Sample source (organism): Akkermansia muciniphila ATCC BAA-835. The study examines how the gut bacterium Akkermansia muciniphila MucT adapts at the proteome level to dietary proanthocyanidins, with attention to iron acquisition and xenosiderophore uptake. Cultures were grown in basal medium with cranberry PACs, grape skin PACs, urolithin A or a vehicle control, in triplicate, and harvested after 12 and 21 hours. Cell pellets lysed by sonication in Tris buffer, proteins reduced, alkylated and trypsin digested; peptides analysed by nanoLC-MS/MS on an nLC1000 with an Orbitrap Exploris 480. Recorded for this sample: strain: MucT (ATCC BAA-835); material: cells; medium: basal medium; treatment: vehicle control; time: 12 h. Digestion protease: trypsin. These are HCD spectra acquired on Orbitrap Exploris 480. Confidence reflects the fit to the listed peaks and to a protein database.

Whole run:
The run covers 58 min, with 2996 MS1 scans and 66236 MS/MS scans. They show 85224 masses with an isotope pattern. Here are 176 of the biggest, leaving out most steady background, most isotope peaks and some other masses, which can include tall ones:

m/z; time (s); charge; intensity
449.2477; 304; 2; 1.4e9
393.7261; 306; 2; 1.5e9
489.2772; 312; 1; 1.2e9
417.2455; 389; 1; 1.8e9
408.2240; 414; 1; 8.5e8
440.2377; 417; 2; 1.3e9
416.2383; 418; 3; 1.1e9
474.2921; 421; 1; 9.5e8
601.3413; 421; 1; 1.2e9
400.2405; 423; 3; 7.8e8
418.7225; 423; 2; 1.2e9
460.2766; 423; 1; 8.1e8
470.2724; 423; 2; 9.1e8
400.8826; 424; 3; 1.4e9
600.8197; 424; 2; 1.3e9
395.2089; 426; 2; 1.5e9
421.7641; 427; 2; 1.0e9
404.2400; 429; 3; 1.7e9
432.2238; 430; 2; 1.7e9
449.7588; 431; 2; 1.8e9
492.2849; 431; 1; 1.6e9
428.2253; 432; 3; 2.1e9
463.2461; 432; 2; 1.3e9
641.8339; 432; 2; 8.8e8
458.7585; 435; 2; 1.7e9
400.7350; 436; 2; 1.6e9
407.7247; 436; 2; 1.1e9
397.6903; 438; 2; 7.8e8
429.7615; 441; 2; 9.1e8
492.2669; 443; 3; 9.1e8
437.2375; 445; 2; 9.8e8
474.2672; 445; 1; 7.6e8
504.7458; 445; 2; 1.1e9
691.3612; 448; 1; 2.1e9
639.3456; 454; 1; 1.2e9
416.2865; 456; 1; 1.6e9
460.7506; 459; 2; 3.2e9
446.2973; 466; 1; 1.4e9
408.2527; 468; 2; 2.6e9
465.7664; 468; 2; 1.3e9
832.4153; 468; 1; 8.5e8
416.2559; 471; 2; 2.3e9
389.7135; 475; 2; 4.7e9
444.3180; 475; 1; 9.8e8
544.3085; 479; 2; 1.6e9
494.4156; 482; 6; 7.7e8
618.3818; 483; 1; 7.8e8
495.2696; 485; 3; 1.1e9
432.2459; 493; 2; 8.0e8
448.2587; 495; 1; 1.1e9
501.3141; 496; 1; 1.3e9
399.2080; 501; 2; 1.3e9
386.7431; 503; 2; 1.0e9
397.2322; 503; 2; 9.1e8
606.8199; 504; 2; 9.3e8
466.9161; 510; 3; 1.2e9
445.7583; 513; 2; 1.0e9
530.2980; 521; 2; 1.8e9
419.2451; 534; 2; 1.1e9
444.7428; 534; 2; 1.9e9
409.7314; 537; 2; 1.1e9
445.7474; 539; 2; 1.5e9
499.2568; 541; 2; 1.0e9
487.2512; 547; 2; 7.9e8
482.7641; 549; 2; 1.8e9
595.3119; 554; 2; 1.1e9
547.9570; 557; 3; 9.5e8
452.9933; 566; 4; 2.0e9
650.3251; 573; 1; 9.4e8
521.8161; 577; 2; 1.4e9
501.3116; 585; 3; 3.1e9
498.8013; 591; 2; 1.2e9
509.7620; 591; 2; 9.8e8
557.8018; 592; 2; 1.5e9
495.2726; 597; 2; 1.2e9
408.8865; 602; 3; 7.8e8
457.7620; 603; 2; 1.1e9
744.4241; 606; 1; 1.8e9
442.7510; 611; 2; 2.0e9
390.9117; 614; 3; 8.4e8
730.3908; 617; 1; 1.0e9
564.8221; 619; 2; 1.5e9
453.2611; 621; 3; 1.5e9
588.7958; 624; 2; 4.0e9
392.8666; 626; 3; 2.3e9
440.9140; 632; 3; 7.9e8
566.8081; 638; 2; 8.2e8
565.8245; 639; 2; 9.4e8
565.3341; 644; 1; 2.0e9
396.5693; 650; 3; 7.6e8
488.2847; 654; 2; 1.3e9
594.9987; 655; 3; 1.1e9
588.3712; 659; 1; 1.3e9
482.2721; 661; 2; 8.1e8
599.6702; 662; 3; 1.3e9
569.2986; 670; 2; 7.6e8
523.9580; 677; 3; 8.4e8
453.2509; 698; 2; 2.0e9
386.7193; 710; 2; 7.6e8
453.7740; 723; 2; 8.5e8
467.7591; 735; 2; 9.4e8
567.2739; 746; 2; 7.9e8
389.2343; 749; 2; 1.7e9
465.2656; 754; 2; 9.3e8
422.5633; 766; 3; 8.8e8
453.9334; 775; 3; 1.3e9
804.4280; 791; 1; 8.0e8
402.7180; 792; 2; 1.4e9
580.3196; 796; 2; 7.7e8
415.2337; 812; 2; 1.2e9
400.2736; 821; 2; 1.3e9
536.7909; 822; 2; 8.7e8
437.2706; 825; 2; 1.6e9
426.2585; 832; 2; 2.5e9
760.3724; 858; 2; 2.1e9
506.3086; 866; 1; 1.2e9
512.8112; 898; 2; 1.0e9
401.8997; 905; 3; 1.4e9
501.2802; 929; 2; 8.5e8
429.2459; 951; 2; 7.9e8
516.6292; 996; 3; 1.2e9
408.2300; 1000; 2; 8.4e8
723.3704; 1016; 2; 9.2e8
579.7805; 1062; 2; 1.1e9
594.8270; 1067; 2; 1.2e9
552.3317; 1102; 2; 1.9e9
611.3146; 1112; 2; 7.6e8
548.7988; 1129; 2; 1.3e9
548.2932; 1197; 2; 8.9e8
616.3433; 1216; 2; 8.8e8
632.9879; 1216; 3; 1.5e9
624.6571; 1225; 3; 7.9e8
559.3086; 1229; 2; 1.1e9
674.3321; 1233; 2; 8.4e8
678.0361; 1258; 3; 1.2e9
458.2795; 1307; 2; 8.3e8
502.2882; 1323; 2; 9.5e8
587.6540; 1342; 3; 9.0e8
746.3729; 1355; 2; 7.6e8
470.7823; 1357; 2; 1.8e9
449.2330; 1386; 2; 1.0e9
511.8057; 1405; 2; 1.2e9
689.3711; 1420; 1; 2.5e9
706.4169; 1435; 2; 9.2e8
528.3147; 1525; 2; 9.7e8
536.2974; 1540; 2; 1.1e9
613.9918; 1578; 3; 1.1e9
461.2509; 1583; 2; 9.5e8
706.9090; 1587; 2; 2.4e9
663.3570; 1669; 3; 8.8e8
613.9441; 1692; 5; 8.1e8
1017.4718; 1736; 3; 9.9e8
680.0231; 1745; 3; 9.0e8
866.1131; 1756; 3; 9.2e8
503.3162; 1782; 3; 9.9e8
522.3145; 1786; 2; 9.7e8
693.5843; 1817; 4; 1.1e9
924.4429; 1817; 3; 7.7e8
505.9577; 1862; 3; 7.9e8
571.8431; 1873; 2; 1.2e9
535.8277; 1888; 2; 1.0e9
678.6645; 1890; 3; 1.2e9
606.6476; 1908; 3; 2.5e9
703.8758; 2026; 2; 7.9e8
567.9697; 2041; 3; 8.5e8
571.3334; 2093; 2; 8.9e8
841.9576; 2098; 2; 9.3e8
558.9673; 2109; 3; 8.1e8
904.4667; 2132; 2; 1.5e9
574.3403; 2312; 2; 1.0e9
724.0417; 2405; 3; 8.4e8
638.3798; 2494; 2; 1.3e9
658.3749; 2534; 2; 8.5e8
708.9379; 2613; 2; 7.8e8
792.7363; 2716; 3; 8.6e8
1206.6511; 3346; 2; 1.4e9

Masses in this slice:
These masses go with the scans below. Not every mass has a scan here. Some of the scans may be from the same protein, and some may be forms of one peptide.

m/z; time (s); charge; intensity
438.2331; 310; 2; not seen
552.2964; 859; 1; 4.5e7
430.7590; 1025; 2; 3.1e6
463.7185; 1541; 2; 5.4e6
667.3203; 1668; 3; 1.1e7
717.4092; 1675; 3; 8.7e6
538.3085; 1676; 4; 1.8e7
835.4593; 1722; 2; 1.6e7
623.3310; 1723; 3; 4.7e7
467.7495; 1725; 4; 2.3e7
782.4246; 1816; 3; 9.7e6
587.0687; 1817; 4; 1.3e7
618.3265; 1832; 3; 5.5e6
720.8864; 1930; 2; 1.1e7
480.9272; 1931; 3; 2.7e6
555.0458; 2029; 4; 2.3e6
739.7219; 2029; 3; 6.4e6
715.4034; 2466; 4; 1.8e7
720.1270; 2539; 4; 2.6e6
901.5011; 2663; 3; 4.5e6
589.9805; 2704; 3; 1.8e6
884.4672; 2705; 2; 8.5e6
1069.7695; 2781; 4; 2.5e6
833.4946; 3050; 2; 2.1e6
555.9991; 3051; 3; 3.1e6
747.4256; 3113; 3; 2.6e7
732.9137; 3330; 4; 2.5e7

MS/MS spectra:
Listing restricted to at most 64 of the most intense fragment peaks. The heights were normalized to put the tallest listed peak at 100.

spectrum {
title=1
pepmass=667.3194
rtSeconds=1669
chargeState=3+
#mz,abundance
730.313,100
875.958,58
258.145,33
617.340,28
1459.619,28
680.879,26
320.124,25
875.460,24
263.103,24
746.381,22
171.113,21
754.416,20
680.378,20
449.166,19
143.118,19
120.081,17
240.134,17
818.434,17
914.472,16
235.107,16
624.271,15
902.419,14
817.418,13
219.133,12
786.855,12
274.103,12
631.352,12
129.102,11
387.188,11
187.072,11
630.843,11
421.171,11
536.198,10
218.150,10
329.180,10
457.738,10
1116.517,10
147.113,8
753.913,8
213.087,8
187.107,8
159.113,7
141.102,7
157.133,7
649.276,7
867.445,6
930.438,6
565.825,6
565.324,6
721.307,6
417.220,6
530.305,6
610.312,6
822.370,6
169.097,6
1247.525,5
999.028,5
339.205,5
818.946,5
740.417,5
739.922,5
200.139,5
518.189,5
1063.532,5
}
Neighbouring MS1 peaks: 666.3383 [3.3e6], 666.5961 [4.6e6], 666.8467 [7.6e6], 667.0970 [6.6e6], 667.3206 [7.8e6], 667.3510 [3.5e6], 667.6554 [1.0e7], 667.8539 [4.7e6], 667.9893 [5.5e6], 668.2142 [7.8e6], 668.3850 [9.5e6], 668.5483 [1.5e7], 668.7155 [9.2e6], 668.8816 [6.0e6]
Assignments: 147.11 y1, 218.15 y2, 930.44 y8, 624.27 y11^2, 1459.62 y13, 730.31 y13^2, 786.86 y14^2, 822.37 y15^2, 171.11 b2, 258.15 b3, 129.10 y1-H2O, 200.14 y2-H2O, 721.31 y13-H2O^2, 240.13 b3-H2O, 339.21 b4-H2O, 143.12 a2, 329.18 internal-ASVA
Assignment: VASVAIPDMGEHDVMETAK
Reliability: secure, 99%
Protein: DNA topoisomerase (Amuc_0898, B2UQJ6)

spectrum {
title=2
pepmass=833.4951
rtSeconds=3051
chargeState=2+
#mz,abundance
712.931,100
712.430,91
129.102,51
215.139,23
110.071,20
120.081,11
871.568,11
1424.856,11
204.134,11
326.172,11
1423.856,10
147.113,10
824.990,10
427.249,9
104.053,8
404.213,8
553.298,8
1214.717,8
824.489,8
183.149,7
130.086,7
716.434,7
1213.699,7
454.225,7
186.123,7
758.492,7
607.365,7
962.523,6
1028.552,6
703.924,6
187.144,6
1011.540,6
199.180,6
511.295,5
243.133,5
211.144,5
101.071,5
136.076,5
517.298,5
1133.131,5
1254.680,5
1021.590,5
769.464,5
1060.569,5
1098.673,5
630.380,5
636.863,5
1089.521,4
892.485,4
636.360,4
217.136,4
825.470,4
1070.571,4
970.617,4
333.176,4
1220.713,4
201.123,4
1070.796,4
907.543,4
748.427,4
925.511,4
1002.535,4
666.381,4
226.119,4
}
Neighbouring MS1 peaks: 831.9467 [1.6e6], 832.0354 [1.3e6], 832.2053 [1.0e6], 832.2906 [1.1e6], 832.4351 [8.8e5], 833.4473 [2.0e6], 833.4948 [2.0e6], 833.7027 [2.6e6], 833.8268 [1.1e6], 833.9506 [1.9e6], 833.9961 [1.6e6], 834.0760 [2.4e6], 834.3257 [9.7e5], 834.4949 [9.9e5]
Assignments: 147.11 y1, 204.13 y2, 333.18 y3, 404.21 y4, 517.30 y5, 630.38 y6, 758.49 y7, 871.57 y8, 970.62 y9, 1098.67 y10, 1213.70 y11, 607.37 y11^2, 1423.86 y13, 712.43 y13^2, 243.13 b2, 129.10 y1-H2O, 130.09 y1-NH3, 186.12 y2-H2O, 703.92 y13-NH3^2, 215.14 a2, 824.49 prec-H2O^2, 824.99 prec-NH3^2, 326.17 internal-PLD, 553.30 internal-PLDQV, 666.38 internal-PLDQVL, 101.07 imm(Q), 712.93 y13^2 iso1, 1424.86 y13 iso1
Assignment: EIPLDQVLKILAEGK
Reliability: secure, 99%
Protein: DNA topoisomerase (Amuc_0898, B2UQJ6)

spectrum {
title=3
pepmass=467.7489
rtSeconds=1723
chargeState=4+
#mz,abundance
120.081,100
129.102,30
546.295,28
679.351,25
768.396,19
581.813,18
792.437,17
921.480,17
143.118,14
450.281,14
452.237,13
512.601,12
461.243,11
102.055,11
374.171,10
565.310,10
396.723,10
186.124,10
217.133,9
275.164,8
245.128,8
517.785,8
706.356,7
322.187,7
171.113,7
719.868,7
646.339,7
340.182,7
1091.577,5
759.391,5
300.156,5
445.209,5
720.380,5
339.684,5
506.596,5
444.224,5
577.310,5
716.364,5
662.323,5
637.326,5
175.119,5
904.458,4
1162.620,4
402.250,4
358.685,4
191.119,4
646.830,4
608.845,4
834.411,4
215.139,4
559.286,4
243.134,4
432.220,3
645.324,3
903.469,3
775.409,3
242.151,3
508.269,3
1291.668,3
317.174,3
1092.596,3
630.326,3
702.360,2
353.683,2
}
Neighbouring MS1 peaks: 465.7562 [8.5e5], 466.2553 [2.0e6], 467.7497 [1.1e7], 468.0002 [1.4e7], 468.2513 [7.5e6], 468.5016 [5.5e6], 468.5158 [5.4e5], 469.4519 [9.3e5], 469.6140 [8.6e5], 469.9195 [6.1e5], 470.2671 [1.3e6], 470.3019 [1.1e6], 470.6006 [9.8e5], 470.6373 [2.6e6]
Assignments: 175.12 y1, 322.19 y2, 450.28 y3, 565.31 y4, 679.35 y5, 340.18 y5^2, 792.44 y6, 396.72 y6^2, 921.48 y7, 461.24 y7^2, 517.79 y8^2, 1091.58 y9, 546.30 y9^2, 1162.62 y10, 581.81 y10^2, 1291.67 y11, 646.34 y11^2, 719.87 y12^2, 768.40 y13^2, 512.60 y13^3, 577.31 b5, 706.36 b6, 353.68 b6^2, 834.41 b8, 217.13 y3-NH3^2, 662.32 y5-NH3, 775.41 y6-NH3, 903.47 y7-H2O, 904.46 y7-NH3, 452.24 y7-H2O^2, 637.33 y11-H2O^2, 759.39 b7-H2O, 143.12 internal-GL-CO, 171.11 internal-GL, 186.12 internal-GK, 215.14 internal-LE-CO, 242.15 internal-AGL, 243.13 internal-LE, 245.13 internal-PF, 300.16 internal-GLE, 374.17 internal-PFE, 445.21 internal-PFEA, 102.06 imm(E), 120.08 imm(F)
Assignment: FGKPFEAGLELNDKFR
Reliability: secure, 99%
Protein: DNA topoisomerase (Amuc_0898, B2UQJ6)

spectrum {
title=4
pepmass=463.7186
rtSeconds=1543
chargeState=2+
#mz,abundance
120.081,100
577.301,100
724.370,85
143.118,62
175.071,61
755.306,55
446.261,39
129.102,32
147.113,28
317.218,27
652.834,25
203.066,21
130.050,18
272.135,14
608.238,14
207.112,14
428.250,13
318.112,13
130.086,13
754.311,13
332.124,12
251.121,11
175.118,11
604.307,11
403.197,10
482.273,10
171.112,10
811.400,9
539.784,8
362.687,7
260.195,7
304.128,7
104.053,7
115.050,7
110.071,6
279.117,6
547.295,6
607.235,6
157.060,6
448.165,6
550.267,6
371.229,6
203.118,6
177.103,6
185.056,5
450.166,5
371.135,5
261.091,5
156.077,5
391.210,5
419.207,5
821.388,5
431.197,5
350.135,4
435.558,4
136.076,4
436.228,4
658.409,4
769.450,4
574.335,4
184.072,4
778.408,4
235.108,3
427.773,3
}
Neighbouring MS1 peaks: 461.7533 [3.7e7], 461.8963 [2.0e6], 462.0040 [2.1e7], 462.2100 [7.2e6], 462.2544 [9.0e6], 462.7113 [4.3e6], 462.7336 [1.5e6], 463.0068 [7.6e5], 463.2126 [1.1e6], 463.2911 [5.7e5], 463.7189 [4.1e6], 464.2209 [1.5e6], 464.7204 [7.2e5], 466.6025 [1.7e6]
Assignments: 147.11 y1, 260.20 y2, 317.22 y3, 446.26 y4, 577.30 y5, 724.37 y6, 362.69 y6^2, 811.40 y7, 203.07 b2, 350.14 b3, 129.10 y1-H2O, 130.09 y1-NH3, 428.25 y4-H2O, 185.06 b2-H2O, 332.12 b3-H2O, 175.07 a2, 143.12 internal-GI-CO, 171.11 internal-GI, 207.11 internal-SF-CO, 235.11 internal-SF, 251.12 internal-FM-CO, 261.09 internal-ME, 279.12 internal-FM, 318.11 internal-MEG, 431.20 internal-MEGI, 104.05 imm(M), 120.08 imm(F)
Assignment: DSFMEGIK
Reliability: secure, 99%
Protein: DNA topoisomerase (Amuc_0898, B2UQJ6)

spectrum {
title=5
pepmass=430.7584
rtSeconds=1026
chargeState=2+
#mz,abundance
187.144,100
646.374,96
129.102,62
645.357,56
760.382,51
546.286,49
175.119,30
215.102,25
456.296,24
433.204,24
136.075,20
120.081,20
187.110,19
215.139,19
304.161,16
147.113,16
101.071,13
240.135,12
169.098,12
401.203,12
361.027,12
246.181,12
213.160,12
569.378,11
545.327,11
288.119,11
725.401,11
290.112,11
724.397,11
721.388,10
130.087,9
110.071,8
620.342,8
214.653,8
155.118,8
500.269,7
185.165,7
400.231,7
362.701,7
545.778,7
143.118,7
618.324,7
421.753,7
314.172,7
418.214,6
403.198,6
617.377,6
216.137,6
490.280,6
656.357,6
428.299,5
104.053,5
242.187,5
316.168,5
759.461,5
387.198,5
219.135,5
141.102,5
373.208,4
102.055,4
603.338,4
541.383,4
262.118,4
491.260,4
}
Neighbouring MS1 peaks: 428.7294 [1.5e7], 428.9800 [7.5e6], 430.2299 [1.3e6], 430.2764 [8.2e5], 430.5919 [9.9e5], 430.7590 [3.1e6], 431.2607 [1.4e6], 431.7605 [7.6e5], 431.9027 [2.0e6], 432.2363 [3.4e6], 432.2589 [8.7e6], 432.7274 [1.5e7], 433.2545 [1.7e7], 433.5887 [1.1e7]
Assignments: 147.11 y1, 246.18 y2, 545.33 y5, 646.37 y6, 759.46 y7, 215.14 b2, 373.21 b4, 129.10 y1-H2O, 130.09 y1-NH3, 187.14 a2, 421.75 prec-H2O^2, 288.12 internal-TGE, 401.20 internal-LTGE, 102.06 imm(E)
Assignment: TLTGEIVK
Reliability: secure, 99%
Protein: DNA topoisomerase (Amuc_0898, B2UQJ6)

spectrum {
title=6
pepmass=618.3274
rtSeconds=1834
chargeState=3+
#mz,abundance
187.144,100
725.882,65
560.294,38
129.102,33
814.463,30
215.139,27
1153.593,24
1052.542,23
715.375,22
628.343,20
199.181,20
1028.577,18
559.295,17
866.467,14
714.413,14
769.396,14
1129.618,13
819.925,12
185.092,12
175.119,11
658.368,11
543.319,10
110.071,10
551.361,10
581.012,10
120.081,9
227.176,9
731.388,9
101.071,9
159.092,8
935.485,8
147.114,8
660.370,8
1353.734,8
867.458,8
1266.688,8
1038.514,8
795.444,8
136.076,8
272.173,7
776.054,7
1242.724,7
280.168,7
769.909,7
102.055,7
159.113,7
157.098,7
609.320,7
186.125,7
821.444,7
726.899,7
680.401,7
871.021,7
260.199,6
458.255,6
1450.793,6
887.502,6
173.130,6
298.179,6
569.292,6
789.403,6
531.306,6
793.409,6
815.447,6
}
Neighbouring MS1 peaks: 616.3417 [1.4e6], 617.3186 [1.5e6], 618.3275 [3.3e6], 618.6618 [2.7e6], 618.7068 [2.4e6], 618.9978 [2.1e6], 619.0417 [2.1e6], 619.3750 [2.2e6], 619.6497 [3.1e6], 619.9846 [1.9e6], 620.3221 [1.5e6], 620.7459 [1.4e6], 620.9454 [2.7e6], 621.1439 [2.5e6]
Assignments: 147.11 y1, 260.20 y2, 551.36 y4, 680.40 y5, 866.47 y6, 1052.54 y8, 1153.59 y9, 1266.69 y10, 725.88 y12^2, 769.40 y13^2, 819.93 y14^2, 215.14 b2, 129.10 y1-H2O, 867.46 y15-H2O^2, 298.18 b3-H2O, 569.29 b6-H2O, 187.14 a2, 157.10 internal-SP-CO, 185.09 internal-SP, 102.06 imm(E), 136.08 imm(Y), 159.09 imm(W)
Assignment: TLTSPSLTGEWEYKLK
Reliability: secure, 99%
Protein: DNA topoisomerase (Amuc_0898, B2UQJ6)

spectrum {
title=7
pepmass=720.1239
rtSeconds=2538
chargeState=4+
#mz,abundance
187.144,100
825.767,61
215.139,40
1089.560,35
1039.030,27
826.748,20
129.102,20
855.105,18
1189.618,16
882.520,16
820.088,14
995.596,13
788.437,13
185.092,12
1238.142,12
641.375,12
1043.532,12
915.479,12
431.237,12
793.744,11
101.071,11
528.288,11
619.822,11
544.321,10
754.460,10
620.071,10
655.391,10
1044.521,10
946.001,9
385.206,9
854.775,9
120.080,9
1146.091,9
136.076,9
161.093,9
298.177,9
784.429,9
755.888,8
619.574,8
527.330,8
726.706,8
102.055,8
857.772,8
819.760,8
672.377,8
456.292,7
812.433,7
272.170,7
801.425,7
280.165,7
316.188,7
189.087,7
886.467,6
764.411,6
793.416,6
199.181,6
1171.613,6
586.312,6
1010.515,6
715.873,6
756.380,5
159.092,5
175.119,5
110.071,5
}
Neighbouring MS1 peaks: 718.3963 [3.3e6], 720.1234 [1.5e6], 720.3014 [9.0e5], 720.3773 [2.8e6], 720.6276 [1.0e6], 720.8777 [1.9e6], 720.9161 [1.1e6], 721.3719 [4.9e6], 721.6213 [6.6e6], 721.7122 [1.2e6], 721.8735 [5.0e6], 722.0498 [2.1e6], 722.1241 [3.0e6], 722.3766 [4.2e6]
Relative to scan 6, the neutral mass is about 1024.51 Da heavier. Recurring here: scan 6's b2. Moved by the same mass, divided by the ion's charge: scan 6's y1 to 1171.61 (y10 here), y12^2 to 1238.14 (y21^2 here).
Assignments: 175.12 y1, 272.17 y2, 456.29 y4, 527.33 y5, 655.39 y6, 784.43 y7, 915.48 y8, 1043.53 y9, 1171.61 y10, 586.31 y10^2, 788.44 y13^2, 946.00 y15^2, 1010.52 y16^2, 1039.03 y17^2, 1089.56 y18^2, 726.71 y18^3, 1146.09 y19^2, 764.41 y19^3, 1189.62 y20^2, 793.42 y20^3, 1238.14 y21^2, 825.77 y21^3, 854.78 y22^3, 215.14 b2, 316.19 b3, 801.43 b8, 298.18 b3-H2O, 385.21 b4-H2O, 187.14 a2, 715.87 prec-NH3^4, 161.09 internal-TS-CO, 185.09 internal-SP, 189.09 internal-TS, 101.07 imm(Q), 102.06 imm(E), 136.08 imm(Y), 159.09 imm(W), 793.74 y20^3 iso1, 855.11 y22^3 iso1
Assignment: TLTSPSLTGEWEYKLKQMEQAALPR
Reliability: secure, 99%
Protein: DNA topoisomerase (Amuc_0898, B2UQJ6)

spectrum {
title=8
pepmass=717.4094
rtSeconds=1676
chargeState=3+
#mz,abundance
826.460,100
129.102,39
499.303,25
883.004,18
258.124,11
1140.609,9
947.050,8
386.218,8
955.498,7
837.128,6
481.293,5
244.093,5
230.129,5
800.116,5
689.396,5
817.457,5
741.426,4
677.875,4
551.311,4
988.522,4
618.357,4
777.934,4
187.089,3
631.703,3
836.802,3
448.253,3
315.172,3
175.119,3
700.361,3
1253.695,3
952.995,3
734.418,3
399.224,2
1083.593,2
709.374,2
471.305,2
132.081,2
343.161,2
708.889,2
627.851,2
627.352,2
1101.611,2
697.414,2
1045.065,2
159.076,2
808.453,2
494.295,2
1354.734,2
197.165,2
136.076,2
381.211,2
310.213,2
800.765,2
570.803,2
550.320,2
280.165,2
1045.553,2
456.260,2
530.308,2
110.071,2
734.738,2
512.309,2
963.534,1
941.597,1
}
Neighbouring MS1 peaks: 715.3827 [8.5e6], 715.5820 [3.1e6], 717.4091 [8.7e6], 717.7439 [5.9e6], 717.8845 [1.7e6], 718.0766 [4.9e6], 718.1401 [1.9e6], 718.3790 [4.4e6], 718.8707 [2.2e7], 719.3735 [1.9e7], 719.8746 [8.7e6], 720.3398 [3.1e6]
Assignments: 175.12 y1, 448.25 y4, 618.36 y6, 689.40 y7, 826.46 y8, 955.50 y9, 1083.59 y10, 1140.61 y11, 1253.70 y12, 627.35 y12^2, 1354.73 y13, 677.88 y13^2, 734.42 y14^2, 777.93 y15^2, 883.00 y17^2, 947.05 y18^2, 631.70 y18^3, 258.12 b2, 386.22 b3, 499.30 b4, 817.46 y16-H2O^2, 481.29 b4-H2O, 230.13 a2, 471.31 a4, 399.22 internal-PSLT, 512.31 internal-PSLTL, 110.07 imm(H), 627.85 y12^2 iso1
Assignment: AWKIPSLTLGKEHAAVSVSR
Reliability: secure, 99%
Protein: DNA topoisomerase (Amuc_0898, B2UQJ6)

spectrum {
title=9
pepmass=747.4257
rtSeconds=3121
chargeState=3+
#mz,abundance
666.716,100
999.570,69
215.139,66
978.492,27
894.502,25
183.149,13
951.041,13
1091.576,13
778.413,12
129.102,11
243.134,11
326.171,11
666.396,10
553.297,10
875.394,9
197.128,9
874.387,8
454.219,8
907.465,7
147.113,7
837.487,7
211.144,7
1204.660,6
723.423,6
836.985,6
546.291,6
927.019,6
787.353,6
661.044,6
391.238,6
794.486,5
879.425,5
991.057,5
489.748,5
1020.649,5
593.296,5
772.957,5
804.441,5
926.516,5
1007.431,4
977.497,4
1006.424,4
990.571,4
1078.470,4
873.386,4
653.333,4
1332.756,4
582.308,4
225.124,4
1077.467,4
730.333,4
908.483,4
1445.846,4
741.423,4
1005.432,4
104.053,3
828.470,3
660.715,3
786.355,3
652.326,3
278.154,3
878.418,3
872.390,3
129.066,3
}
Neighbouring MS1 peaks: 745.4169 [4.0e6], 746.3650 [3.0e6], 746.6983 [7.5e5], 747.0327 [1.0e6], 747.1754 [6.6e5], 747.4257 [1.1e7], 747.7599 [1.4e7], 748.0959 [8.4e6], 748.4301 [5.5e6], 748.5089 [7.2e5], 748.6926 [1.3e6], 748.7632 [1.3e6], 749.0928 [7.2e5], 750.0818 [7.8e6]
Compared with scan 2, the neutral mass is about 574.28 Da heavier. Recurring here: scan 2's b2 and y1. Moved by the same mass: scan 2's y2 to 778.41 (y7 here), y4 to 978.49 (y9 here), y5 to 1091.58 (y10 here), y6 to 1204.66 (y11 here), y7 to 1332.76 (y12 here).
Assignments: 147.11 y1, 278.15 y2, 391.24 y3, 593.30 y5, 778.41 y7, 978.49 y9, 489.75 y9^2, 1091.58 y10, 546.29 y10^2, 1204.66 y11, 1332.76 y12, 1445.85 y13, 723.42 y13^2, 772.96 y14^2, 836.99 y15^2, 894.50 y16^2, 951.04 y17^2, 999.57 y18^2, 666.72 y18^3, 243.13 b2, 129.10 y1-H2O, 828.47 y15-NH3^2, 990.57 y18-H2O^2, 991.06 y18-NH3^2, 225.12 b2-H2O, 215.14 a2, 741.42 prec-H2O^3, 183.15 internal-IP-CO, 211.14 internal-IP, 326.17 internal-PLD, 553.30 internal-PLDQV, 104.05 imm(M), 837.49 y15^2 iso1
Assignment: EIPLDQVLKILAEGKSDLMK
Reliability: secure, 99%
Protein: DNA topoisomerase (Amuc_0898, B2UQJ6)

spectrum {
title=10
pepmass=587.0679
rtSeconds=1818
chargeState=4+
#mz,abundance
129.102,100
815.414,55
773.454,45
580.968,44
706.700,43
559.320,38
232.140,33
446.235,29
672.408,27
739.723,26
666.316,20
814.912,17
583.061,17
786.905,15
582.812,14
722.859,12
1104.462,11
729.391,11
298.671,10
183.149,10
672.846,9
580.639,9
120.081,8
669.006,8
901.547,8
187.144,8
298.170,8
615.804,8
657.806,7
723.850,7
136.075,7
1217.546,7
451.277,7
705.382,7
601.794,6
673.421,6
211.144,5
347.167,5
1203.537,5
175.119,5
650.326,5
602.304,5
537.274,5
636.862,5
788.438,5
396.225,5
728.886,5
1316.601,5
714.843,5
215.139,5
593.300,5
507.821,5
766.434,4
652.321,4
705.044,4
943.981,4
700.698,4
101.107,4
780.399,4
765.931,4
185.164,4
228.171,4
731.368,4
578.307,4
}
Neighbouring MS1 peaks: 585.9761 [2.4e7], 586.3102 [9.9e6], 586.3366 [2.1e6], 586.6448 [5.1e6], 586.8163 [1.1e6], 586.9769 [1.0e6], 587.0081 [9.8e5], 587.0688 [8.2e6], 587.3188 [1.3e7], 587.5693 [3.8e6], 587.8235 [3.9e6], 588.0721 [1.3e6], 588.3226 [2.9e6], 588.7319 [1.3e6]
Assignments: 175.12 y1, 232.14 y2, 347.17 y3, 446.24 y4, 559.32 y5, 672.41 y6, 773.45 y7, 901.55 y8, 451.28 y8^2, 507.82 y9^2, 636.86 y11^2, 669.01 y18^3, 706.70 y19^3, 739.72 y20^3, 228.17 b2, 537.27 b10^2, 601.79 b11^2, 666.32 b12^2, 722.86 b13^2, 786.91 b14^2, 705.38 b19^3, 211.14 b2-NH3, 657.81 b12-NH3^2, 101.11 a1, 582.81 prec-NH3^4, 187.14 internal-TL-CO, 215.14 internal-TL, 583.06 prec-NH3^4 iso1
Assignment: KVISGRDMADEELKTLIVDGR
Reliability: secure, 99%
Protein: DNA topoisomerase (Amuc_0898, B2UQJ6)

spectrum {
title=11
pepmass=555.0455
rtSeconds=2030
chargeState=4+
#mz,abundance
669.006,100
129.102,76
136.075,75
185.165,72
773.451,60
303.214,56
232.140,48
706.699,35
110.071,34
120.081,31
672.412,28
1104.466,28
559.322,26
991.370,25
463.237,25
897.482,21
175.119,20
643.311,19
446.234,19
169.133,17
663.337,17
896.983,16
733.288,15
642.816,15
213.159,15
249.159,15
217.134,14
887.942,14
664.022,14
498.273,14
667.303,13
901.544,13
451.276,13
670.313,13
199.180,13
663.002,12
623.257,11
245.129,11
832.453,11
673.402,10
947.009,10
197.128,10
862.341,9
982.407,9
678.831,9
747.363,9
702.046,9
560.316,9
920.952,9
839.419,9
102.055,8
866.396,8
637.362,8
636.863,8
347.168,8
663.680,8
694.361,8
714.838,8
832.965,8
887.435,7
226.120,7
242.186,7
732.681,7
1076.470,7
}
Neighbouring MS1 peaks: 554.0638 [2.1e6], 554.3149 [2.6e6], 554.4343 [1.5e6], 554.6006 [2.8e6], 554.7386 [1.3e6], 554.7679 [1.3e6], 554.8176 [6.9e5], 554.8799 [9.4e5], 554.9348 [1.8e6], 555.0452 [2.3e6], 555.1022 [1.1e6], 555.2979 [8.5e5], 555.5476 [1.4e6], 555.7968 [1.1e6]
Relative to scan 10, the neutral mass is about 128.09 Da lighter. Recurring here: scan 10's y5, y6, y7, y8, y8^2, y11^2, y18^3 and y19^3.
Assignments: 175.12 y1, 232.14 y2, 347.17 y3, 446.23 y4, 559.32 y5, 672.41 y6, 773.45 y7, 901.54 y8, 451.28 y8^2, 636.86 y11^2, 669.01 y18^3, 706.70 y19^3, 213.16 b2, 185.17 a2, 102.06 imm(E), 637.36 y11^2 iso1
Assignment: VISGRDMADEELKTLIVDGR
Reliability: secure, 99%
Protein: DNA topoisomerase (Amuc_0898, B2UQJ6)

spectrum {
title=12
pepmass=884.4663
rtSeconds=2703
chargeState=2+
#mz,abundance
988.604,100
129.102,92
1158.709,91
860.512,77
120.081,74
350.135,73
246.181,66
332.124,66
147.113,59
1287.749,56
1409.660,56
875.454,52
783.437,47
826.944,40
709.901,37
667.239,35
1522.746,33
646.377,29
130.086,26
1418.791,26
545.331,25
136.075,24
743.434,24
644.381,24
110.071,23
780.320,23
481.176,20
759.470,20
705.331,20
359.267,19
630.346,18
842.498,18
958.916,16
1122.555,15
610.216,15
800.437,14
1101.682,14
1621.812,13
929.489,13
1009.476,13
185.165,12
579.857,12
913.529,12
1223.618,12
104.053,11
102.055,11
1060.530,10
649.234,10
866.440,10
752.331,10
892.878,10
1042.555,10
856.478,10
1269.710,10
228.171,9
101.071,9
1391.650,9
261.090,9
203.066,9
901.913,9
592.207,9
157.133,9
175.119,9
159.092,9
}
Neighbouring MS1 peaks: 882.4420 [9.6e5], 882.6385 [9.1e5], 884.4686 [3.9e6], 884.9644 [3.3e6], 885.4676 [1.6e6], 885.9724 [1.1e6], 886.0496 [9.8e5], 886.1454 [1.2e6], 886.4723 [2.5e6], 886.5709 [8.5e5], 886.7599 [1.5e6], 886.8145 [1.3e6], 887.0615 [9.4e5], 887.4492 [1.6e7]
Compared with scan 4, the neutral mass is about 841.50 Da heavier. Shared peaks include that scan's b2, b3 and y1. Moved by the same mass, divided by the ion's charge: scan 4's y2 to 1101.68 (y10 here), y3 to 1158.71 (y11 here), y4 to 1287.75 (y12 here), y5 to 1418.79 (y13 here), y6^2 to 783.44 (y14^2 here).
Assignments: 147.11 y1, 246.18 y2, 359.27 y3, 545.33 y5, 646.38 y6, 759.47 y7, 860.51 y8, 988.60 y9, 1101.68 y10, 1158.71 y11, 579.86 y11^2, 1287.75 y12, 644.38 y12^2, 1418.79 y13, 709.90 y13^2, 783.44 y14^2, 826.94 y15^2, 203.07 b2, 350.14 b3, 481.18 b4, 610.22 b5, 667.24 b6, 780.32 b7, 1009.48 b9, 1122.56 b10, 1409.66 b13, 705.33 b13^2, 1522.75 b14, 1621.81 b15, 129.10 y1-H2O, 130.09 y1-NH3, 228.17 y2-H2O, 842.50 y8-H2O, 332.12 b3-H2O, 592.21 b5-H2O, 649.23 b6-H2O, 1391.65 b13-H2O, 752.33 a7, 875.45 prec-H2O^2, 261.09 internal-ME, 102.06 imm(E), 104.05 imm(M), 120.08 imm(F)
Assignment: DSFMEGIKTLTGEIVK
Reliability: secure, 99%
Protein: DNA topoisomerase (Amuc_0898, B2UQJ6)

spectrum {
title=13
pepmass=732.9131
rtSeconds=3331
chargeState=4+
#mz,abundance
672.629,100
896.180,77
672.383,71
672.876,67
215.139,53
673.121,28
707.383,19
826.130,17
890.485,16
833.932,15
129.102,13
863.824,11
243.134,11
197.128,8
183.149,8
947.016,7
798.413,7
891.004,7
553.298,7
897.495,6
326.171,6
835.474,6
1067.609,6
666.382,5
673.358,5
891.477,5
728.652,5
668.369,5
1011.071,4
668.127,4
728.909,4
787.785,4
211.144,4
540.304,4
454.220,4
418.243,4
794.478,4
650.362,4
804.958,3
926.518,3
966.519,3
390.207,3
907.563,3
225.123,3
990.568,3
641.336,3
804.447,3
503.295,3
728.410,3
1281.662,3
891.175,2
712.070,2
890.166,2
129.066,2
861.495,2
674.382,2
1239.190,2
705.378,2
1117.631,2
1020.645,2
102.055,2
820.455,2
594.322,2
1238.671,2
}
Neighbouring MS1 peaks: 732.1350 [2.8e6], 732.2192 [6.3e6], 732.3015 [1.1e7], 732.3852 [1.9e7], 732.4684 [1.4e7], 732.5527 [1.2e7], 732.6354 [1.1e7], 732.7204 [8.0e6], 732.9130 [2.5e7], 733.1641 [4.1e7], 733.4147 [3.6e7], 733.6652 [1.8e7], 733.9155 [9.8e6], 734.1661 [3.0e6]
Relative to scan 9, this peptide measures about 688.37 Da heavier. Recurring here: that scan's b2. Moved by the same mass, divided by the ion's charge: scan 9's y1 to 835.47 (y7 here), y2 to 966.52 (y8 here), y5 to 1281.66 (y11 here), y9^2 to 833.93 (y15^2 here), y10^2 to 890.49 (y16^2 here).
Assignments: 390.21 y3, 503.30 y4, 650.36 y5, 707.38 y6, 835.47 y7, 418.24 y7^2, 966.52 y8, 540.30 y9^2, 1281.66 y11, 641.34 y11^2, 705.38 y12^2, 798.41 y14^2, 833.93 y15^2, 890.49 y16^2, 947.02 y17^2, 1011.07 y18^2, 674.38 y18^3, 1067.61 y19^2, 712.07 y19^3, 787.79 y21^3, 1238.67 y22^2, 826.13 y22^3, 863.82 y23^3, 896.18 y24^3, 672.38 y24^4, 243.13 b2, 225.12 b2-H2O, 891.48 b8-NH3, 102.06 a1, 215.14 a2, 728.41 prec-H2O^4, 728.65 prec-NH3^4, 183.15 internal-IP-CO, 211.14 internal-IP, 326.17 internal-PLD, 553.30 internal-PLDQV, 666.38 internal-PLDQVL, 672.63 y24^4 iso1, 672.88 y24^4 iso2, 673.12 y24^4 iso3, 728.91 prec-NH3^4 iso1
Assignment: EIPLDQVLKILAEGKSDLMKGFISQR
Reliability: secure, 99%
Protein: DNA topoisomerase (Amuc_0898, B2UQJ6)

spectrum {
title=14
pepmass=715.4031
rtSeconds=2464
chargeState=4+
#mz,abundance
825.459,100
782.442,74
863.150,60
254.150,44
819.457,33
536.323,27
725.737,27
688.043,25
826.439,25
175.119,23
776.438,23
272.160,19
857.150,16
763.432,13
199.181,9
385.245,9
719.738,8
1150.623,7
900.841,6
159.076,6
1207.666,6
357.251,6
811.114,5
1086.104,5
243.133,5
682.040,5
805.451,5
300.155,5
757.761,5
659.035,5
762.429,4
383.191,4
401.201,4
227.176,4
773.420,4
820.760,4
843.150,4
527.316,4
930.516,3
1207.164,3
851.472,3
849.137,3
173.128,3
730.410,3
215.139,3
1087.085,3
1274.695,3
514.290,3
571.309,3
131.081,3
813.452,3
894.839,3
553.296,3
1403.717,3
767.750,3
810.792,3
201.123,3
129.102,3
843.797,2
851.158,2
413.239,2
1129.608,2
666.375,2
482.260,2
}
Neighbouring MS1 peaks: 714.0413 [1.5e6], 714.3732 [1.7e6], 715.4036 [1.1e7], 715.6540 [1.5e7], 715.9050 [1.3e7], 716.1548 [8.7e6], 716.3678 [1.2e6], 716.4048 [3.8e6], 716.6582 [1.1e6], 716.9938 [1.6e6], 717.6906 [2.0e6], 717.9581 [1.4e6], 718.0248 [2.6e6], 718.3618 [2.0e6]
Assignments: 175.12 y1, 536.32 y9^2, 659.04 y16^3, 688.04 y17^3, 725.74 y18^3, 763.43 y19^3, 782.44 y20^3, 825.46 y21^3, 863.15 y22^3, 900.84 y23^3, 159.08 b2, 272.16 b3, 385.25 b4, 514.29 b5, 571.31 b6, 527.32 y9-H2O^2, 254.15 b3-H2O, 553.30 b6-H2O, 131.08 a2, 357.25 a4, 173.13 internal-SI-CO, 199.18 internal-II-CO, 201.12 internal-SI, 215.14 internal-IE-CO, 227.18 internal-II, 243.13 internal-IE, 300.16 internal-IEG, 413.24 internal-IIEG
Assignment: ASIIEGLISQEYIVRDGRELLATRR
Reliability: probable, 90%
Protein: DNA topoisomerase (Amuc_0898, B2UQJ6)

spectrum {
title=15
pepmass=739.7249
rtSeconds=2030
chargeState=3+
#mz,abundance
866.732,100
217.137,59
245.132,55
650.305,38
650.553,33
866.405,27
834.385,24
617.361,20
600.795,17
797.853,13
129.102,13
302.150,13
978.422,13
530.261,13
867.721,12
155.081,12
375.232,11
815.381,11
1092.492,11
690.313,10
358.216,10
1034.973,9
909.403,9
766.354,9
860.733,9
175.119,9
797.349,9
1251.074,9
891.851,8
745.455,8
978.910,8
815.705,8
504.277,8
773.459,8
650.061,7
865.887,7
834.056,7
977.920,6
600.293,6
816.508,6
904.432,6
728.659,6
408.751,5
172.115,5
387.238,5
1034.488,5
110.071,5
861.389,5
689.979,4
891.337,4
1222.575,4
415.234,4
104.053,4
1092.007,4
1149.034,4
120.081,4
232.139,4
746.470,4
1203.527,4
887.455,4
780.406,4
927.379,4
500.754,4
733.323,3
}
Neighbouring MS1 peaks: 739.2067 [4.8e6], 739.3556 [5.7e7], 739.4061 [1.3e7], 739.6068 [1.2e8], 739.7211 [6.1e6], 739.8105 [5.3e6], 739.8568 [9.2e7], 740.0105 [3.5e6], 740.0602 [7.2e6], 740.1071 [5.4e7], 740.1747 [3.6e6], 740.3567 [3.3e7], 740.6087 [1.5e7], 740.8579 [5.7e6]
Same neutral mass as scan 11, at another charge and at about the same time. Shared peaks include scan 11's y1, y2 and y7.
Assignments: 175.12 y1, 232.14 y2, 773.46 y7, 1203.53 b11, 650.31 b12-NH3^2, 104.05 imm(M)
Assignment: VISGRDMADEELKTLIVDGR
Reliability: uncertain, 60%
Protein: DNA topoisomerase (Amuc_0898, B2UQJ6), if the peptide is right
Apparently also in the isolation window: MLLPGFIDIHSHGAGGCDTCDAKLESLR (4+, m/z 739.86): 245.13 b2, 358.22 b3, 375.23 y3, 504.28 y4, 617.36 y5, 745.46 y6

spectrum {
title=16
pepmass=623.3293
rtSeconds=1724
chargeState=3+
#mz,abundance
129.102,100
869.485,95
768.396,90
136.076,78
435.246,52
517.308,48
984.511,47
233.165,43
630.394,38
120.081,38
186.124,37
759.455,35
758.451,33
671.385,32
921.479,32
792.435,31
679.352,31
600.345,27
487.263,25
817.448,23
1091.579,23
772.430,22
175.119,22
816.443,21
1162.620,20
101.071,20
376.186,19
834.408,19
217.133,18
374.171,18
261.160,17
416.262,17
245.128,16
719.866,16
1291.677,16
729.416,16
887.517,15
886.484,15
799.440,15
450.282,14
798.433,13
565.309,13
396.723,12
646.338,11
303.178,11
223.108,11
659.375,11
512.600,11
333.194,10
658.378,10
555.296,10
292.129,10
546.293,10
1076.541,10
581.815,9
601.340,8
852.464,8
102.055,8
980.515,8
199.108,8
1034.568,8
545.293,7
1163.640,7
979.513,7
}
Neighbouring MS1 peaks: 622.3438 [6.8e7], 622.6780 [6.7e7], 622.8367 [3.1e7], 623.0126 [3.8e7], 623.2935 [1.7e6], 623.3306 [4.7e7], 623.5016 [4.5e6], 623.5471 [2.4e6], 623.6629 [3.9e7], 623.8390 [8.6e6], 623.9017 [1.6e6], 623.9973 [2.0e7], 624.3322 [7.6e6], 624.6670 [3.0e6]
Same neutral mass as scan 3, in a different charge state and at about the same time. The peaks in common include scan 3's y9, y9^2, y10, y10^2, y11^2, y12^2, y13^2 and y13^3.
Assignments: 175.12 y1, 450.28 y3, 565.31 y4, 679.35 y5, 792.44 y6, 396.72 y6^2, 921.48 y7, 1034.57 y8, 1091.58 y9, 546.29 y9^2, 1162.62 y10, 581.82 y10^2, 646.34 y11^2, 719.87 y12^2, 768.40 y13^2, 512.60 y13^3, 555.30 y14^3, 333.19 b3, 834.41 b8, 1076.54 b10, 217.13 y3-NH3^2, 374.17 internal-PFE, 102.06 imm(E), 120.08 imm(F)
Assignment: FGKPFEAGLELNDKFR
Reliability: secure, 99%
Protein: DNA topoisomerase (Amuc_0898, B2UQJ6)
Apparently also in the isolation window: KLDSTLASYQQLTLQR (3+, m/z 622.34): 303.18 y2, 416.26 y3, 517.31 y4, 545.29 b5, 630.39 y5, 658.38 b6, 729.42 b7, 758.45 y6, 816.44 b8, 979.51 b9

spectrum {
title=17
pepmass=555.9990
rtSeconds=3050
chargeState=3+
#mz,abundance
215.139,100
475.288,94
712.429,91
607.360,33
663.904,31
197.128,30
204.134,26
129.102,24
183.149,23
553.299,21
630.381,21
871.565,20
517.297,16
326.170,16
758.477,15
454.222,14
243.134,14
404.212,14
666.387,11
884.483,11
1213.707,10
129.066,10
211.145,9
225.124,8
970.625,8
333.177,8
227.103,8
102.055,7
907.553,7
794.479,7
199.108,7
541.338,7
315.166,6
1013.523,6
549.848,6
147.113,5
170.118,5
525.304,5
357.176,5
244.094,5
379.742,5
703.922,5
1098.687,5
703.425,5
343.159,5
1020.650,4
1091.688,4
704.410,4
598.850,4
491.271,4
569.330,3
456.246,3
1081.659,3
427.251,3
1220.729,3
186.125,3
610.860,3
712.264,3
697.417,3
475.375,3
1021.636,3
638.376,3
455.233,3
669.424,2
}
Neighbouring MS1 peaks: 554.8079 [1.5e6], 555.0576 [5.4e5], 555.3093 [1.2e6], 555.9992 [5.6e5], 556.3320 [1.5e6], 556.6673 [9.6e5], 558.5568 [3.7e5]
The same neutral mass as scan 2, at another charge and at about the same time. The peaks in common include scan 2's y6, y7, y8, y9, y10, y11, y11^2 and y13^2.
Assignments: 147.11 y1, 204.13 y2, 333.18 y3, 404.21 y4, 517.30 y5, 630.38 y6, 758.48 y7, 379.74 y7^2, 871.57 y8, 970.63 y9, 1098.69 y10, 549.85 y10^2, 1213.71 y11, 607.36 y11^2, 663.90 y12^2, 712.43 y13^2, 475.29 y13^3, 243.13 b2, 129.10 y1-H2O, 186.13 y2-H2O, 315.17 y3-H2O, 1081.66 y10-NH3, 541.34 y10-NH3^2, 598.85 y11-NH3^2, 703.43 y13-H2O^2, 703.92 y13-NH3^2, 225.12 b2-H2O, 102.06 a1, 215.14 a2, 183.15 internal-IP-CO, 211.15 internal-IP, 244.09 internal-DQ, 326.17 internal-PLD, 343.16 internal-DQV, 357.18 internal-LDQ, 456.25 internal-LDQV, 553.30 internal-PLDQV
Assignment: EIPLDQVLKILAEGK
Reliability: secure, 99%
Protein: DNA topoisomerase (Amuc_0898, B2UQJ6)

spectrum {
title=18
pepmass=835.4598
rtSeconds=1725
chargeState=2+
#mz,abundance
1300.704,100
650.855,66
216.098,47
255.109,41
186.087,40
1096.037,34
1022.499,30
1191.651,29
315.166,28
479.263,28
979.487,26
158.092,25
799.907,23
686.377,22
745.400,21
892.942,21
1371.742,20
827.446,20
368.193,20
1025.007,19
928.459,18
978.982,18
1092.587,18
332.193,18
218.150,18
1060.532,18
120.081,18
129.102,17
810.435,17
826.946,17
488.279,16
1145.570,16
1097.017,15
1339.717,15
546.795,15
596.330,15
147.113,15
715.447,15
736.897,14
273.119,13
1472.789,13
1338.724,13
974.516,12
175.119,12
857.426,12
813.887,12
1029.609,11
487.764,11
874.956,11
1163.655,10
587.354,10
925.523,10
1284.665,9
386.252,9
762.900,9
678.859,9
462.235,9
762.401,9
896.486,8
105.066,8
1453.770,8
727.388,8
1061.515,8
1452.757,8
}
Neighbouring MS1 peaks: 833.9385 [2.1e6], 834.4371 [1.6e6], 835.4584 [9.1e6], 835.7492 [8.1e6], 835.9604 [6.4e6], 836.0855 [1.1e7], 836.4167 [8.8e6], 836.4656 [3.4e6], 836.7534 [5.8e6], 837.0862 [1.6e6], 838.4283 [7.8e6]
Assignments: 147.11 y1, 218.15 y2, 332.19 y3, 479.26 y4, 925.52 y8, 1284.67 y11, 386.25 b3, 745.40 b6, 1092.59 b9, 546.80 b9^2, 1191.65 b10, 596.33 b10^2, 1338.72 b11, 1452.76 b12, 762.40 b13^2, 129.10 y1-H2O, 315.17 y3-NH3, 462.24 y4-NH3, 727.39 b6-H2O, 1163.66 a10, 826.95 prec-NH3^2, 120.08 imm(F), 762.90 b13^2 iso1, 827.45 prec-NH3^2 iso1, 1339.72 b11 iso1, 1453.77 b12 iso1
Assignment: TKRPFDAYLVFNAK
Reliability: secure, 99%
Protein: DNA topoisomerase (Amuc_0898, B2UQJ6)

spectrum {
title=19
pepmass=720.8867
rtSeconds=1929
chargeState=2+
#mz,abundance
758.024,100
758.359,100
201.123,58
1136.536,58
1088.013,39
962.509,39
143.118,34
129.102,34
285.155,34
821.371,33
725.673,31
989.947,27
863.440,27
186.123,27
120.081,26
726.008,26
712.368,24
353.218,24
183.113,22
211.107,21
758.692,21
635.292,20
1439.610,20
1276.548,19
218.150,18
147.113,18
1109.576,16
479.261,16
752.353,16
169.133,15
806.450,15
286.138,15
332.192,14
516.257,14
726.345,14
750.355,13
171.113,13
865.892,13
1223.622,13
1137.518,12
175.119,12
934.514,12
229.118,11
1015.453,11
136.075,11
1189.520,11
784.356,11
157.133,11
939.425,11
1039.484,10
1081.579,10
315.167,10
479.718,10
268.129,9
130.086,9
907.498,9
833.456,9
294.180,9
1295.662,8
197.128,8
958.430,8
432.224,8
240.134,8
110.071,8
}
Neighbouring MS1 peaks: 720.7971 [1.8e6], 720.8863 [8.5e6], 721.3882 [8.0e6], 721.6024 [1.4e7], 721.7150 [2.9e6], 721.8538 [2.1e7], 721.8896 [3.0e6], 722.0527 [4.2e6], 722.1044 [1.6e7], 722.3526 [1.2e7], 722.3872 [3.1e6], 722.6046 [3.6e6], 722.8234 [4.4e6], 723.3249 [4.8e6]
Against scan 18, the neutral mass is about 229.15 Da lighter. The peaks in common include that scan's y1, y2, y3 and y4. Moved by the same mass, divided by the ion's charge: scan 18's b6 to 516.26 (b4 here), b9 to 863.44 (b7 here), b9^2 to 432.22 (b7^2 here), b10 to 962.51 (b8 here), b11 to 1109.58 (b9 here).
Assignments: 147.11 y1, 218.15 y2, 332.19 y3, 479.26 y4, 516.26 b4, 750.36 b6, 863.44 b7, 432.22 b7^2, 962.51 b8, 1109.58 b9, 1223.62 b10, 129.10 y1-H2O, 130.09 y1-NH3, 201.12 y2-NH3, 315.17 y3-NH3, 934.51 a8, 1081.58 a9, 712.37 prec-NH3^2, 120.08 imm(F), 136.08 imm(Y)
Assignment: RPFDAYLVFNAK
Reliability: secure, 99%
Protein: DNA topoisomerase (Amuc_0898, B2UQJ6)
Apparently also in the isolation window: EVGINVPPVTFYKYSSSGHWNNTMR (4+, m/z 721.60): 175.12 y1, 229.12 b2, 286.14 b3, 635.29 y5, 821.37 y6, 958.43 y7, 1015.45 y8, 1189.52 y10, 1276.55 y11, 1439.61 y12

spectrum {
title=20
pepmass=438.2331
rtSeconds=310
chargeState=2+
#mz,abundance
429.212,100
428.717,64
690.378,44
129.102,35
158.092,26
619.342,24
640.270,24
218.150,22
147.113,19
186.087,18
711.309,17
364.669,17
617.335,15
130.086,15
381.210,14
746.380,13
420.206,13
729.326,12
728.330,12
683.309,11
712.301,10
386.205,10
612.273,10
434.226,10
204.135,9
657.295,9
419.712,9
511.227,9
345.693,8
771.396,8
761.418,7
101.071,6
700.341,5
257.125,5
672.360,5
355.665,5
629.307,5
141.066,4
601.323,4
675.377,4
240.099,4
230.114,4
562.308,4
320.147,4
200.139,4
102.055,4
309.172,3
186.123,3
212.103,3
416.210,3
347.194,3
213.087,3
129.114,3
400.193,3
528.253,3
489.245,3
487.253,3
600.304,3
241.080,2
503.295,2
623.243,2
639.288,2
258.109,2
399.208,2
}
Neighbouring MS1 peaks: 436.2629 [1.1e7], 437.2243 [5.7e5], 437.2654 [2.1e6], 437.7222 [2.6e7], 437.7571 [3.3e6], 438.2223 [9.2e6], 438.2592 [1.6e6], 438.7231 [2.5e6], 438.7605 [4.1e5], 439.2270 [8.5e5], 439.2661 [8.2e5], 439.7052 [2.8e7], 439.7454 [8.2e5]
Assignments: 147.11 y1, 204.14 y2, 434.23 y4, 619.34 y6, 690.38 y7, 345.69 y7^2, 761.42 y8, 381.21 y8^2, 186.09 b2, 257.13 b3, 129.10 y1-H2O, 130.09 y1-NH3, 186.12 y2-H2O, 416.21 y4-H2O, 240.10 b3-NH3, 158.09 a2, 102.06 imm(E)
Assignment: NAAGKTEGK
Reliability: secure, 99%
Protein: DNA topoisomerase (Amuc_0898, B2UQJ6)

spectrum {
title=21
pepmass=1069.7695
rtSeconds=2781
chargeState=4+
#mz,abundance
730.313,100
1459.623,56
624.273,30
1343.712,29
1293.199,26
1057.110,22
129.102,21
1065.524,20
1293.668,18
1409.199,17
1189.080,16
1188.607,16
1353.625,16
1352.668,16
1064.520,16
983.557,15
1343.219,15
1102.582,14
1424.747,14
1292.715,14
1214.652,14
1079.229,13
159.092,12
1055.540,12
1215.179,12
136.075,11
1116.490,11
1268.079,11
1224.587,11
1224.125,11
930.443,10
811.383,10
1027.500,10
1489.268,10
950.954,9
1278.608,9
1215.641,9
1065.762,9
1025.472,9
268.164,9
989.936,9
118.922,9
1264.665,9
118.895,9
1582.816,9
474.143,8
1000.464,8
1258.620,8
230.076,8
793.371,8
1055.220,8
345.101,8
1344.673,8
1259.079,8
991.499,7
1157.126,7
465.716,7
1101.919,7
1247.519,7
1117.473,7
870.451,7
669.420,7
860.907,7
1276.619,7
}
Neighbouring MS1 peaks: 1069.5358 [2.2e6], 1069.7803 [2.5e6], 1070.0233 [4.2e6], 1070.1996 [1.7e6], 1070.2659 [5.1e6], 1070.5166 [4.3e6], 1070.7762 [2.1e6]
Compared with scan 1, the neutral mass is about 2276.11 Da heavier. The peaks in common include that scan's y8, y11^2, y13 and y13^2.
Assignments: 793.37 y7, 930.44 y8, 465.72 y8^2, 1116.49 y10, 1247.52 y11, 624.27 y11^2, 1459.62 y13, 730.31 y13^2, 950.95 y18^2, 1000.46 y19^2, 1064.52 y20^2, 1278.61 y24^2, 1276.62 y36^3, 811.38 b15^2, 860.91 b16^2, 989.94 b18^2, 1025.47 b19^2, 1188.61 b22^2, 1224.13 b23^2, 1352.67 b26^2, 1409.20 b27^2, 1353.63 b38^3, 129.10 y1-H2O, 1055.54 y20-H2O^2, 268.16 b3-H2O, 1258.62 b24-H2O^2, 1065.52 prec-NH3^4, 136.08 imm(Y)
Assignment: ATLYFPAREEDEAAGVEEAVKVASVAIPDMGEHDVMETAK
Reliability: probable, 90%
Protein: DNA topoisomerase (Amuc_0898, B2UQJ6)

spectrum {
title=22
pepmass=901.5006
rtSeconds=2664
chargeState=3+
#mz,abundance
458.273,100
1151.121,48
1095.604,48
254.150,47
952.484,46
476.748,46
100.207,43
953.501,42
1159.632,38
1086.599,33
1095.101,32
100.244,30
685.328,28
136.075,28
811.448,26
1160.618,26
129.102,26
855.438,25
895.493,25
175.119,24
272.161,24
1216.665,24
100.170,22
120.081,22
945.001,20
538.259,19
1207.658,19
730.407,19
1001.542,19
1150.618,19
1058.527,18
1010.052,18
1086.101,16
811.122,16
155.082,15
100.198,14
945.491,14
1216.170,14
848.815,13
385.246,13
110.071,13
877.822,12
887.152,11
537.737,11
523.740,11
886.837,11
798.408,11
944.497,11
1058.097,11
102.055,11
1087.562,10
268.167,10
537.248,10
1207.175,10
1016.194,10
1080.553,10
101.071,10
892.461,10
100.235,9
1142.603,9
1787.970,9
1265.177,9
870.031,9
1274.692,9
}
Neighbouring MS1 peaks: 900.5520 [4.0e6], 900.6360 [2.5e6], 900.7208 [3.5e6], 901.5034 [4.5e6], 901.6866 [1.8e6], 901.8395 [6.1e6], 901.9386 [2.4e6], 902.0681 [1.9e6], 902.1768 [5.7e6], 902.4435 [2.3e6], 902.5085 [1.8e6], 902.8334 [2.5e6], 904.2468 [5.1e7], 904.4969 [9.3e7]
Against scan 14, this peptide measures about 156.10 Da lighter. Recurring here: scan 14's b3, b4 and y1. Moved by the same mass, divided by the ion's charge: that scan's y9^2 to 458.27 (y8^2 here), y22^3 to 811.12 (y21^3 here), y23^3 to 848.82 (y22^3 here).
Assignments: 175.12 y1, 458.27 y8^2, 953.50 y16^2, 1010.05 y17^2, 1095.10 y19^2, 1159.63 y20^2, 1216.17 y21^2, 811.12 y21^3, 848.82 y22^3, 877.82 y23^3, 272.16 b3, 385.25 b4, 1787.97 b16, 944.50 y16-H2O^2, 945.00 y16-NH3^2, 1001.54 y17-NH3^2, 1058.10 y18-NH3^2, 1086.10 y19-H2O^2, 1086.60 y19-NH3^2, 1150.62 y20-H2O^2, 1151.12 y20-NH3^2, 1207.18 y21-H2O^2, 1207.66 y21-NH3^2, 254.15 b3-H2O, 895.49 prec-H2O^3, 101.07 imm(Q), 102.06 imm(E), 136.08 imm(Y), 1095.60 y19^2 iso1, 1216.67 y21^2 iso1
Assignment: ASIIEGLISQEYIVRDGRELLATR
Reliability: probable, 90%
Protein: DNA topoisomerase (Amuc_0898, B2UQJ6)

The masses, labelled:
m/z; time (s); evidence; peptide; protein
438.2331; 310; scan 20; NAAGKTEGK; DNA topoisomerase (B2UQJ6)
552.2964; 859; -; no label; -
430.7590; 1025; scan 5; TLTGEIVK; DNA topoisomerase (B2UQJ6)
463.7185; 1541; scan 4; DSFMEGIK; DNA topoisomerase (B2UQJ6)
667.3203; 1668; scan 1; VASVAIPDMGEHDVMETAK; DNA topoisomerase (B2UQJ6)
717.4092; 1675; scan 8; AWKIPSLTLGKEHAAVSVSR; DNA topoisomerase (B2UQJ6)
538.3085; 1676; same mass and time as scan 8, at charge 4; AWKIPSLTLGKEHAAVSVSR; DNA topoisomerase (B2UQJ6)
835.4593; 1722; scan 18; TKRPFDAYLVFNAK; DNA topoisomerase (B2UQJ6)
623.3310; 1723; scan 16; FGKPFEAGLELNDKFR; DNA topoisomerase (B2UQJ6)
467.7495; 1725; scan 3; FGKPFEAGLELNDKFR; DNA topoisomerase (B2UQJ6)
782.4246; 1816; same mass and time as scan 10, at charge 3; KVISGRDMADEELKTLIVDGR; DNA topoisomerase (B2UQJ6)
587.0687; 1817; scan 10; KVISGRDMADEELKTLIVDGR; DNA topoisomerase (B2UQJ6)
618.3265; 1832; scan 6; TLTSPSLTGEWEYKLK; DNA topoisomerase (B2UQJ6)
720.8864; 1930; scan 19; RPFDAYLVFNAK; DNA topoisomerase (B2UQJ6)
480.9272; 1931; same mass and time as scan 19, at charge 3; RPFDAYLVFNAK; DNA topoisomerase (B2UQJ6)
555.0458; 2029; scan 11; VISGRDMADEELKTLIVDGR; DNA topoisomerase (B2UQJ6)
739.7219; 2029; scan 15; VISGRDMADEELKTLIVDGR (uncertain); DNA topoisomerase (B2UQJ6), if the peptide is right
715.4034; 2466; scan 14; ASIIEGLISQEYIVRDGRELLATRR; DNA topoisomerase (B2UQJ6)
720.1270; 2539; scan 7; TLTSPSLTGEWEYKLKQMEQAALPR; DNA topoisomerase (B2UQJ6)
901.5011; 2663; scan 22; ASIIEGLISQEYIVRDGRELLATR; DNA topoisomerase (B2UQJ6)
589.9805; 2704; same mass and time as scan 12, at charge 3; DSFMEGIKTLTGEIVK; DNA topoisomerase (B2UQJ6)
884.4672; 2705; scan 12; DSFMEGIKTLTGEIVK; DNA topoisomerase (B2UQJ6)
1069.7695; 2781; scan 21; ATLYFPAREEDEAAGVEEAVKVASVAIPDMGEHDVMETAK; DNA topoisomerase (B2UQJ6)
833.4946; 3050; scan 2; EIPLDQVLKILAEGK; DNA topoisomerase (B2UQJ6)
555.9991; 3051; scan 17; EIPLDQVLKILAEGK; DNA topoisomerase (B2UQJ6)
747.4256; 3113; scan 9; EIPLDQVLKILAEGKSDLMK; DNA topoisomerase (B2UQJ6)
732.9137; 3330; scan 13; EIPLDQVLKILAEGKSDLMKGFISQR; DNA topoisomerase (B2UQJ6)

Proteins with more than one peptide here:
- Scans 1, 2, 3, 4, 5, 6, 7, 8, 9, 10, 11, 12, 13, 14, 16, 17, 18, 19, 20, 21 and 22: 19 peptides of DNA topoisomerase (Amuc_0898, B2UQJ6). These scans cover residues 537-561, 576-616, 663-683, 694-769, 775-814 and 833-841 of its 869 residues. Scan 15 may belong here too.